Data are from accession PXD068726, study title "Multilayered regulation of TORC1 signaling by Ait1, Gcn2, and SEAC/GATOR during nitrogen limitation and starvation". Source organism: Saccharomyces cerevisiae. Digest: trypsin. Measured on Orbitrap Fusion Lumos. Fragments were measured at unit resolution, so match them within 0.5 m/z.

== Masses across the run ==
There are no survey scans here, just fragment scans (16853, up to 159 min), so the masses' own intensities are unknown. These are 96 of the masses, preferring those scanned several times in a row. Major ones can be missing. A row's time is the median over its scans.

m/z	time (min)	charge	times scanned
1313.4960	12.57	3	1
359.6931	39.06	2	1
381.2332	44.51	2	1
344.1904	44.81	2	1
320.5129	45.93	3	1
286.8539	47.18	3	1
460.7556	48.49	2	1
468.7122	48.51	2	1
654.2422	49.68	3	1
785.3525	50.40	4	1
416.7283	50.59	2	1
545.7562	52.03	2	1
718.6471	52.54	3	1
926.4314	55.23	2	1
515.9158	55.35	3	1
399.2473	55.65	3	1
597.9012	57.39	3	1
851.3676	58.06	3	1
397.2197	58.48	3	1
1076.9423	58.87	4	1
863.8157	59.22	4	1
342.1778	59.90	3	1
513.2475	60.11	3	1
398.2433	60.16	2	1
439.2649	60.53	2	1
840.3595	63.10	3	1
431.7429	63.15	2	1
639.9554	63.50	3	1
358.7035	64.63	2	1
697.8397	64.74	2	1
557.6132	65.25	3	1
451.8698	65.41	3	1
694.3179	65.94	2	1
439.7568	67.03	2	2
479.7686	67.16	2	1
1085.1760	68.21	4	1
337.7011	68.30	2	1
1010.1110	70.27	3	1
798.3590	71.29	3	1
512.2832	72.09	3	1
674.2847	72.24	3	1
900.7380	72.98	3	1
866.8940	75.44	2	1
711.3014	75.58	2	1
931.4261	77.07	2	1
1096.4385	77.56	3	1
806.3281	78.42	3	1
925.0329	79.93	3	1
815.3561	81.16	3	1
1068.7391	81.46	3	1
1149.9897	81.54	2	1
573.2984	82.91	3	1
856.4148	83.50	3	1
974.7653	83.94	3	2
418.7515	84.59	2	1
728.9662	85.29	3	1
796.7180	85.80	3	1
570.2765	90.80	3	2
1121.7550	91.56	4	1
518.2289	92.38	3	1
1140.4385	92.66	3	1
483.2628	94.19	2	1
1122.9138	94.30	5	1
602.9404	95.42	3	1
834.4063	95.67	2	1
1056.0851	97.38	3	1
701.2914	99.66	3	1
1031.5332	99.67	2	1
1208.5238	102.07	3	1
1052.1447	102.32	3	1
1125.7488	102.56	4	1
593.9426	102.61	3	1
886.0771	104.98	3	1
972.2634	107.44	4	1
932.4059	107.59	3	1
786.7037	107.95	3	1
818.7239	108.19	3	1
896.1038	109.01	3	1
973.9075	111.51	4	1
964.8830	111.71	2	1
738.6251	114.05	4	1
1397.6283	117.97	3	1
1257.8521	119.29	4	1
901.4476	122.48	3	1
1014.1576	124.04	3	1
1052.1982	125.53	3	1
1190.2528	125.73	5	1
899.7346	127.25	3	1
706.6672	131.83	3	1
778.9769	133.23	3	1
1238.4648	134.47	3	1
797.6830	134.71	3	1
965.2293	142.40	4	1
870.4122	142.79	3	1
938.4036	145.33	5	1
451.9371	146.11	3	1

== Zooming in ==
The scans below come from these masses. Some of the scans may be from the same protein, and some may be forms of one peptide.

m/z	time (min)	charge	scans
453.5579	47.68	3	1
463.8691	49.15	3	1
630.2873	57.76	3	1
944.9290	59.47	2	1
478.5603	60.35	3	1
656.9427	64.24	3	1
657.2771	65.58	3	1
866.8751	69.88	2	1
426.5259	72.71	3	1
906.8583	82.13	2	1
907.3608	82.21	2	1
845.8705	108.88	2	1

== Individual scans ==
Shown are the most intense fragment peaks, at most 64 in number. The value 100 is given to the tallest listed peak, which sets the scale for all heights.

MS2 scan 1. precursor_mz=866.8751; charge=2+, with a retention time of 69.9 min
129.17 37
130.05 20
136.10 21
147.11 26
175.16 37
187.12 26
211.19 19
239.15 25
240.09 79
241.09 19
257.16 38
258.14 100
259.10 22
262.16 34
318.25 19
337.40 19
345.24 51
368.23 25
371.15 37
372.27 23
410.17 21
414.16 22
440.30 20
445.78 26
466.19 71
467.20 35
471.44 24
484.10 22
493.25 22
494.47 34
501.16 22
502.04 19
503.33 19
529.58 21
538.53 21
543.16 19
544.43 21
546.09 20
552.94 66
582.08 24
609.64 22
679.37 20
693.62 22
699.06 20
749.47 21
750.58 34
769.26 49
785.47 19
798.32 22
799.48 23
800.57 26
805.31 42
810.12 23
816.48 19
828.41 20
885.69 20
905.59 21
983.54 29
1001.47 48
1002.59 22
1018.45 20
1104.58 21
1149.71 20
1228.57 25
Plausible peptides:
* SSTINNDSDSLSS(+79.97)PTK 0.95
From: Protein SSD1 (SSD1, P24276)
Explained peaks: 129.17 [y1-H2O+], 147.11 [y1+ or a2+], 175.16 [b2+], 258.14 [b3-H2O+], 345.24 [y3+], 371.15 [b4-H2O+], 414.16 [y4-H3PO4+], 501.16 [y5-H3PO4+ or y9++], 503.33 [b5+], 799.48 [y7+], 816.48 [y8-H3PO4+], 983.54 [y9-H2O+], 1001.47 [y9+], 1002.59 [y9+ 13C], 1018.45 [y10-H3PO4+]

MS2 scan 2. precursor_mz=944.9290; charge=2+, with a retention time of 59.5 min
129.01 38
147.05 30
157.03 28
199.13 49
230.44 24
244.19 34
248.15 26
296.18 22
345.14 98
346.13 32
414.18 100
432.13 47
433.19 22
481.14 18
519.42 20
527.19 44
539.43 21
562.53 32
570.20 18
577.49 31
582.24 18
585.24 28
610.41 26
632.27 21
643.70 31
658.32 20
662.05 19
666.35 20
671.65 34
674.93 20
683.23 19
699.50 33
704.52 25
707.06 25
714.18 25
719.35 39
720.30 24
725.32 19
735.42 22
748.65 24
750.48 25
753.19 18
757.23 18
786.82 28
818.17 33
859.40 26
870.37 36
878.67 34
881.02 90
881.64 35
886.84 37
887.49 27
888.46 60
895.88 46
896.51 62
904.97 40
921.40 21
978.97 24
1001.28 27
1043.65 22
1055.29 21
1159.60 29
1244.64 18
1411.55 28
Plausible peptides:
* RSST(+79.97)INNDSDSLSSPTK 0.45
* RSS(+79.97)TINNDSDSLSSPTK 0.35
* RS(+79.97)STINNDSDSLSSPTK 0.05
* RSSTINNDS(+79.97)DSLSSPTK 0.05
The doubt is over which residue is modified.
From: Protein SSD1 (SSD1, P24276)
Explained peaks, assuming the first: 129.01 [a1+], 147.05 [y1+], 244.19 [b2+], 248.15 [y2+], 345.14 [y3+], 414.18 [b4-H3PO4+], 432.13 [y4+], 527.19 [b5-H3PO4+], 632.27 [y6+], 719.35 [y7+], 720.30 [y7+ 13C], 870.37 [b8-H3PO4+], 895.88 [parent-H3PO4++], 921.40 [y9+], 1055.29 [b9+]

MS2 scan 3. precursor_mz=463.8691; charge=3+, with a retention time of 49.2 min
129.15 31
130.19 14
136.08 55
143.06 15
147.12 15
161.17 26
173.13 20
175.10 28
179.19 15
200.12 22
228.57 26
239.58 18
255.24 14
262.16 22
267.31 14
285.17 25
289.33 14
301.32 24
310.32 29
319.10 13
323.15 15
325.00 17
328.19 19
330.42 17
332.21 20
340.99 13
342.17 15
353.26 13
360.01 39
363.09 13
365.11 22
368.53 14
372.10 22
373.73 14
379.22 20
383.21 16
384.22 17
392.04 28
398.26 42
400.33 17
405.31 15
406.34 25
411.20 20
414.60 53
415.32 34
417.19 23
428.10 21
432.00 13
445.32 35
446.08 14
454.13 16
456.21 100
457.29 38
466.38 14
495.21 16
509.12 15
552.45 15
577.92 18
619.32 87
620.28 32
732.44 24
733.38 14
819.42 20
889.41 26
Plausible peptides:
* TSS(+79.97)QSSIYGHSR 0.45
* TS(+79.97)SQSSIYGHSR 0.30
* T(+79.97)SSQSSIYGHSR 0.20
The doubt is over which residue is modified.
From: Protein SSD1 (SSD1, P24276)
Explained peaks, assuming the first: 136.08 [imm. Y], 161.17 [a2+], 175.10 [y1+], 200.12 [y3++], 262.16 [y2+], 310.32 [y5++], 328.19 [a3+], 456.21 [y4+], 457.29 [y4+ 13C], 552.45 [y10-H3PO4++], 619.32 [y5+], 620.28 [y5+ 13C], 732.44 [y6+], 733.38 [y6+ 13C], 819.42 [y7+]

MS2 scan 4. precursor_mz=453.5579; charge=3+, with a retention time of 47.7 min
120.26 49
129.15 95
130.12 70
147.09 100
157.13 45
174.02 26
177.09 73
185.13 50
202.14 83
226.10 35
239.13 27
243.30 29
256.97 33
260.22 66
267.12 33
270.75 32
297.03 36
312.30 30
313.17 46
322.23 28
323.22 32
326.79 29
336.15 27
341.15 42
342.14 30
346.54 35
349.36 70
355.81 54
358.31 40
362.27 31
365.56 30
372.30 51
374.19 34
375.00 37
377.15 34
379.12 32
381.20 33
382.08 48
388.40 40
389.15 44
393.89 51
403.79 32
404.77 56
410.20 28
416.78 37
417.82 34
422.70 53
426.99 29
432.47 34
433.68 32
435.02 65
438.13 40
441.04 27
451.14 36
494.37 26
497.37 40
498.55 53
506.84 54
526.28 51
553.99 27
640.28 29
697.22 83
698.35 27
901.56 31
Plausible peptides:
* SNQQGFGNHEIK 0.99
From: Allantoate permease (DAL5, P15365)
Explained peaks: 120.26 [imm. F], 147.09 [y1+], 174.02 [a2+], 202.14 [b2+], 260.22 [y2+], 349.36 [y6++], 389.15 [y3+], 422.70 [y7++], 441.04 [b4-NH3+], 451.14 [y8++], 526.28 [y4+], 640.28 [y5+], 697.22 [y6+], 698.35 [y6+ 13C], 901.56 [y8+]

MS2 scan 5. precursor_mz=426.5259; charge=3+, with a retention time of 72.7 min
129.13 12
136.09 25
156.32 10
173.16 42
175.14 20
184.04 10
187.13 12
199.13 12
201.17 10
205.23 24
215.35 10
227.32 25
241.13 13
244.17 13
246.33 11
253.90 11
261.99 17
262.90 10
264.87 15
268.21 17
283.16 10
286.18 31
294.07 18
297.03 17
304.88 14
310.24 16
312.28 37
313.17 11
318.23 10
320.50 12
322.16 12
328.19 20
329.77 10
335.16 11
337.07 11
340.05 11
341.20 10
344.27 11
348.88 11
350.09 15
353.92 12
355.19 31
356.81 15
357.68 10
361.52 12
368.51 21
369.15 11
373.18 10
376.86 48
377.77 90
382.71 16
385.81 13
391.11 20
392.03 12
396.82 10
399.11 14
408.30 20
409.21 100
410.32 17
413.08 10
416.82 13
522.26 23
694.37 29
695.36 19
Plausible peptides:
* SS(+79.97)ESIGDLPHR 0.40
* S(+79.97)SESIGDLPHR 0.25
* SSES(+79.97)IGDLPHR 0.15
The doubt is over which residue is modified.
From: Protein STU2 (STU2, P46675), if the peptide is right
Explained peaks, assuming the first: 175.14 [y1+], 286.18 [b3-H3PO4+], 312.28 [y2+], 329.77 [b7-H3PO4++], 373.18 [b4-H3PO4+], 409.21 [y3+], 410.32 [y3+ 13C], 522.26 [y4+], 694.37 [y6+]

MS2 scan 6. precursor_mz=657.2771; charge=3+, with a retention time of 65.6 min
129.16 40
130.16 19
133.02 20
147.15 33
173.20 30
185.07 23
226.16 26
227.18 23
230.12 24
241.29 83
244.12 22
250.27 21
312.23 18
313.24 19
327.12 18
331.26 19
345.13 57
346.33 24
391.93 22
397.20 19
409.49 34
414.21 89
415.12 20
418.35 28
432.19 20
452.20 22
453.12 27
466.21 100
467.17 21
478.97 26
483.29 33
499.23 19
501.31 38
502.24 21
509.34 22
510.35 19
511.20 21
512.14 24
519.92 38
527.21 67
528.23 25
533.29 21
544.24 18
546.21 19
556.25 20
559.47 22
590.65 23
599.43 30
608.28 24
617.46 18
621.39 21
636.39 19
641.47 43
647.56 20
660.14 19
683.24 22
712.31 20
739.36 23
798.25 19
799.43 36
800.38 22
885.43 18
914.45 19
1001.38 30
Plausible peptides:
* RSST(+79.97)INNDSDSLS(+79.97)SPTK picked at isotope +1 0.25
* RSS(+79.97)TINNDSDSLS(+79.97)SPTK picked at isotope +1 0.15
* RSST(+79.97)INNDSDSLSS(+79.97)PTK picked at isotope +1 0.15
* RSSTINNDS(+79.97)DSLSS(+79.97)PTK picked at isotope +1 0.10
The doubt is over which residue is modified.
From: Protein SSD1 (SSD1, P24276), if the peptide is right
Explained peaks, assuming the first: 129.16 [a1+], 147.15 [y1+], 173.20 [y3++], 226.16 [b2-H2O+], 230.12 [y2-H2O+], 244.12 [b2+], 313.24 [b5++ or b3-H2O+], 327.12 [y3-H2O+], 331.26 [b3+], 345.13 [y3+], 414.21 [b4-H3PO4+], 415.12 [b4-H3PO4+ 13C], 432.19 [y4+], 501.31 [y9++ or y5-H3PO4+], 512.14 [b4+], 527.21 [b5-H3PO4+], 599.43 [y5+], 608.28 [b5-NH3+], 641.47 [b6-H3PO4+], 712.31 [y6+], 739.36 [b6+], 799.43 [y7+], 800.38 [y7+ 13C], 914.45 [y8+], 1001.38 [y9+]

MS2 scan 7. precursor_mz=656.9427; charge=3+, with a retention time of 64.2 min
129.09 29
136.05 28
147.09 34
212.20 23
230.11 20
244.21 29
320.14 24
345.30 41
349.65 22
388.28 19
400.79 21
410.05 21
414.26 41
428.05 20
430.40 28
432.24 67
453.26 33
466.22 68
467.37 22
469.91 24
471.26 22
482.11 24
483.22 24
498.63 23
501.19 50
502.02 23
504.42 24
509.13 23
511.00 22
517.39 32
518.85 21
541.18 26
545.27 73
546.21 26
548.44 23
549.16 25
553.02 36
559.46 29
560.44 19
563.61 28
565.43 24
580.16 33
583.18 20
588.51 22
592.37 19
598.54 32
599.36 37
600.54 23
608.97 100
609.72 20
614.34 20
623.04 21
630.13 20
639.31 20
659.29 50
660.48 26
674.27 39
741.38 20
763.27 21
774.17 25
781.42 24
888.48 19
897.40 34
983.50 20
Plausible peptides:
* RSSTINNDSDS(+79.97)LSS(+79.97)PTK 0.55
* RSSTINNDS(+79.97)DSLSS(+79.97)PTK 0.35
The doubt is over which residue is modified.
From: Protein SSD1 (SSD1, P24276)
Explained peaks, assuming the first: 129.09 [a1+ or y1-H2O+], 147.09 [y1+], 230.11 [y2-H2O+], 244.21 [b2+], 345.30 [y3+], 414.26 [y4-H3PO4+ or b4-H2O+], 432.24 [b4+], 501.19 [y5-H3PO4+], 502.02 [y5-H3PO4+ 13C], 541.18 [y9++], 545.27 [b5+], 546.21 [b5+ 13C], 580.16 [b11-H3PO4++], 598.54 [y10++], 599.36 [y5+], 614.34 [y6-H3PO4+], 659.29 [b6+], 660.48 [b6+ 13C], 781.42 [y7-H3PO4+], 888.48 [b8+], 983.50 [y9-H3PO4+]

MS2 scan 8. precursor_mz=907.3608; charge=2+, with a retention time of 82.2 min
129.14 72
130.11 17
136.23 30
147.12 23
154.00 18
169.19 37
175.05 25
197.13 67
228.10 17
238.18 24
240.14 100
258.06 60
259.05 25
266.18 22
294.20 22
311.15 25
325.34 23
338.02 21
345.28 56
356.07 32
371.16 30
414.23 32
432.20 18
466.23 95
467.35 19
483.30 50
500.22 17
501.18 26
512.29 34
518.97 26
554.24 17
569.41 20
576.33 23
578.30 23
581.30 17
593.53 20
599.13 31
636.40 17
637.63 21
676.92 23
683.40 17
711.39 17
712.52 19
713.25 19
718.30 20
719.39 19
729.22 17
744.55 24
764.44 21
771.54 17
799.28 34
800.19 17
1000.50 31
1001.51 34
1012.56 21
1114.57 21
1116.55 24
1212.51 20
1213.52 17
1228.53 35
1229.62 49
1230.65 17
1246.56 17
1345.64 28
Plausible peptides:
* SST(+79.97)INNDSDSLSS(+79.97)PTK picked at isotope +1 0.35
* SS(+79.97)TINNDSDSLSS(+79.97)PTK picked at isotope +1 0.15
* S(+79.97)STINNDSDSLSS(+79.97)PTK picked at isotope +1 0.15
* SSTINNDS(+79.97)DSLSS(+79.97)PTK picked at isotope +1 0.05
The doubt is over which residue is modified.
From: Protein SSD1 (SSD1, P24276), if the peptide is right
Explained peaks, assuming the first: 129.14 [y1-H2O+], 147.12 [y1+ or a2+], 175.05 [b2+], 258.06 [b3-H3PO4+], 338.02 [b3-H2O+], 345.28 [y3+], 356.07 [b3+], 371.16 [b4-H3PO4+], 414.23 [y4-H3PO4+], 501.18 [y5-H3PO4+ or y9++], 512.29 [y4+], 581.30 [y5-H2O+], 599.13 [y5+], 712.52 [y6+], 729.22 [y13++], 799.28 [y7+], 800.19 [y7+ 13C], 1001.51 [y9+], 1116.55 [y10+ or b11-H3PO4+], 1212.51 [y11-H2O+], 1213.52 [y11-H2O+ 13C], 1246.56 [y12-H3PO4+]

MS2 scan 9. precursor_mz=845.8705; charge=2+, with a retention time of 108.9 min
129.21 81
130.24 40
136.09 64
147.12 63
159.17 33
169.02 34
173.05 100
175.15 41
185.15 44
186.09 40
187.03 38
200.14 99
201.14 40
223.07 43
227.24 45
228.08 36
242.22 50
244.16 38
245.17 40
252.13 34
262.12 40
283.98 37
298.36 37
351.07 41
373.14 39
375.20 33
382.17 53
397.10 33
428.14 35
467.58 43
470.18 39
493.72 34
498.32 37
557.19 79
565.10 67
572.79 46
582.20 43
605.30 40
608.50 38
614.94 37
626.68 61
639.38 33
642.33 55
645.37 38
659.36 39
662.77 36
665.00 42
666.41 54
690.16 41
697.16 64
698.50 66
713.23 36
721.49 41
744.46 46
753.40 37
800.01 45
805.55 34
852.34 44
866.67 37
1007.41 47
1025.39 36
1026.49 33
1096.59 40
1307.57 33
Plausible peptides:
* SILS(+79.97)NDEGEYQIDK 0.98
From: Protein STU2 (STU2, P46675)
Explained peaks: 129.21 [y1-H2O+], 136.09 [imm. Y], 147.12 [y1+], 173.05 [a2+], 262.12 [y2+], 375.20 [y3+], 666.41 [y5+], 852.34 [y7+], 1025.39 [b9+], 1096.59 [y9+]

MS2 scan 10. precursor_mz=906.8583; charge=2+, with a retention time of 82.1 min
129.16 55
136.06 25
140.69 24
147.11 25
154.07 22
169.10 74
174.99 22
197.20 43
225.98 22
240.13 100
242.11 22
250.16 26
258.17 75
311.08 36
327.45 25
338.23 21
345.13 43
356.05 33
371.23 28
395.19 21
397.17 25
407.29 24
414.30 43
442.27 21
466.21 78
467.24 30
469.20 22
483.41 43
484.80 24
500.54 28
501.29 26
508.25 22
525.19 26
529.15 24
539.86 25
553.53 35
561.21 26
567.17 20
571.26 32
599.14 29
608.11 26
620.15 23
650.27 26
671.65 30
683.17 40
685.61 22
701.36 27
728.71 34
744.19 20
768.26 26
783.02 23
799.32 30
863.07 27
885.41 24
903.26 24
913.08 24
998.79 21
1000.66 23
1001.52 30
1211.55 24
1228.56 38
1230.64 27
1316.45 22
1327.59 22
Plausible peptides:
* SST(+79.97)INNDSDSLSS(+79.97)PTK 0.45
* SS(+79.97)TINNDSDSLSS(+79.97)PTK 0.20
* S(+79.97)STINNDSDSLSS(+79.97)PTK 0.20
The doubt is over which residue is modified.
From: Protein SSD1 (SSD1, P24276)
Explained peaks, assuming the first: 129.16 [y1-H2O+], 147.11 [y1+ or a2+], 174.99 [b2+], 258.17 [b3-H3PO4+], 338.23 [b3-H2O+], 345.13 [y3+], 356.05 [b3+], 371.23 [b4-H3PO4+], 414.30 [y4-H3PO4+], 469.20 [b4+], 501.29 [y5-H3PO4+ or y9++], 599.14 [y5+], 701.36 [y7-H3PO4+], 799.32 [y7+], 903.26 [y9-H3PO4+], 1001.52 [y9+], 1230.64 [y11+]

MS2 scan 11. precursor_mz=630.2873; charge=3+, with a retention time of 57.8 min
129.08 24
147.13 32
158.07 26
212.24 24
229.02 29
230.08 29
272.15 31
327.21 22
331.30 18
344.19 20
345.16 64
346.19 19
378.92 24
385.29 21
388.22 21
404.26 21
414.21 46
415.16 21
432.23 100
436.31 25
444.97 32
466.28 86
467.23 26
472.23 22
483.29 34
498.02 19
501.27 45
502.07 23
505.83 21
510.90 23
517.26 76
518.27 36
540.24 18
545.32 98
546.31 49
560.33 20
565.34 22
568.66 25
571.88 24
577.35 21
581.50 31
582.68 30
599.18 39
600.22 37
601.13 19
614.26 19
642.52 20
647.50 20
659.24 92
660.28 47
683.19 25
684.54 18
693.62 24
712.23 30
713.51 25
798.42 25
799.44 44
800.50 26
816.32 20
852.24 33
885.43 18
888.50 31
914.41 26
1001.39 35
Compared with scan 1, the neutral mass is about 156.10 Da heavier. Recurring here: that scan's y3+, y7+ and y9+. Shifted by that mass: that scan's b2+ to 331.30 (b3+ here), b5+ to 659.24 (b6+ here).
Plausible peptides:
* RSSTINNDSDSLSS(+79.97)PTK 0.90
From: Protein SSD1 (SSD1, P24276)
Explained peaks: 129.08 [a1+ or y1-H2O+], 147.13 [y1+], 327.21 [y3-H2O+], 331.30 [b3+], 345.16 [y3+], 404.26 [a4+], 414.21 [y4-H3PO4+ or b4-H2O+], 432.23 [b4+], 444.97 [b8++], 501.27 [y9++ or y5-H3PO4+], 545.32 [b5+], 599.18 [y5+], 614.26 [y6-H3PO4+], 659.24 [b6+], 660.28 [b6+ 13C], 712.23 [y6+], 799.44 [y7+], 800.50 [y7+ 13C], 888.50 [b8+], 914.41 [y8+], 1001.39 [y9+]

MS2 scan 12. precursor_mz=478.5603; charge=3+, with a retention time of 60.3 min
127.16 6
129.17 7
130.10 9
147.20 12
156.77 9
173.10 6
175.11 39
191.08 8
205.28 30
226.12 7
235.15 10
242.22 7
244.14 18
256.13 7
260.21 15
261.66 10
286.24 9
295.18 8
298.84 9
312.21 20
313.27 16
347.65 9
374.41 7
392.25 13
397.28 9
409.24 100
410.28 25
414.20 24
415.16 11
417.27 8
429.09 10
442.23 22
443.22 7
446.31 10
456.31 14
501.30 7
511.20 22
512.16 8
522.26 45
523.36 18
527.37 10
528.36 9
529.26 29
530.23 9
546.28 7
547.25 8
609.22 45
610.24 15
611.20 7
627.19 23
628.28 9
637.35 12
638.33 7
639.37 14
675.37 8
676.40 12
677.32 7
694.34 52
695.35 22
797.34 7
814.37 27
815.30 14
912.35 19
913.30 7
Plausible peptides:
* RSS(+79.97)ESIGDLPHR 0.80
* RS(+79.97)SESIGDLPHR 0.10
* RSSES(+79.97)IGDLPHR 0.05
The doubt is over which residue is modified.
From: Protein STU2 (STU2, P46675)
Explained peaks, assuming the first: 129.17 [a1+], 156.77 [y2++], 175.11 [y1+], 205.28 [y3++], 226.12 [b2-H2O+], 244.14 [b2+], 261.66 [y4++ or b4-H2O++], 295.18 [y2-NH3+], 312.21 [y2+], 347.65 [y6++], 392.25 [y3-NH3+], 409.24 [y3+], 410.28 [y3+ 13C], 442.23 [b4-H3PO4+], 443.22 [b4-H3PO4+ 13C], 522.26 [y4+], 523.36 [y4+ 13C], 529.26 [b5-H3PO4+], 530.23 [b5-H3PO4+ 13C], 547.25 [y10-H3PO4++], 609.22 [b5-H2O+], 610.24 [b5-H2O+ 13C], 627.19 [b5+], 628.28 [b5+ 13C], 637.35 [y5+], 639.37 [y11++], 676.40 [y6-H2O+], 694.34 [y6+], 695.35 [y6+ 13C], 797.34 [b7+], 814.37 [b8-H3PO4+], 815.30 [b8-H3PO4+ 13C], 912.35 [b8+], 913.30 [b8+ 13C]

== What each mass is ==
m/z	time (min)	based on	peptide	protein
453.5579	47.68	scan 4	SNQQGFGNHEIK	DAL5
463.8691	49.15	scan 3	TSS(+79.97)QSSIYGHSR (site uncertain)	SSD1
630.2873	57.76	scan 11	RSSTINNDSDSLSS(+79.97)PTK	SSD1
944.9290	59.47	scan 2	RSST(+79.97)INNDSDSLSSPTK (site uncertain)	SSD1
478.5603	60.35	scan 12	RSS(+79.97)ESIGDLPHR (site uncertain)	STU2
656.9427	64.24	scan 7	RSSTINNDSDS(+79.97)LSS(+79.97)PTK (site uncertain)	SSD1
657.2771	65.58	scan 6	RSST(+79.97)INNDSDSLS(+79.97)SPTK picked at isotope +1 (only a guess)	SSD1, if the peptide is right
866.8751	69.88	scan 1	SSTINNDSDSLSS(+79.97)PTK	SSD1
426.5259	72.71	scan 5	SS(+79.97)ESIGDLPHR (only a guess)	STU2, if the peptide is right
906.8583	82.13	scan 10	SST(+79.97)INNDSDSLSS(+79.97)PTK (site uncertain)	SSD1
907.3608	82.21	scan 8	SST(+79.97)INNDSDSLSS(+79.97)PTK picked at isotope +1 (only a guess)	SSD1, if the peptide is right
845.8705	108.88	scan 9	SILS(+79.97)NDEGEYQIDK	STU2

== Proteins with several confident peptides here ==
- Scans 1, 2, 3, 7, 10 and 11: 3 peptides of Protein SSD1 (SSD1, P24276). These scans cover residues 150-161 and 479-495 of its 1250 residues. Scans 6 and 8 may belong here too.
- Scans 9 and 12: 2 peptides of Protein STU2 (STU2, P46675). These scans cover residues 277-290 and 811-822 of its 888 residues. Scan 5 may belong here too.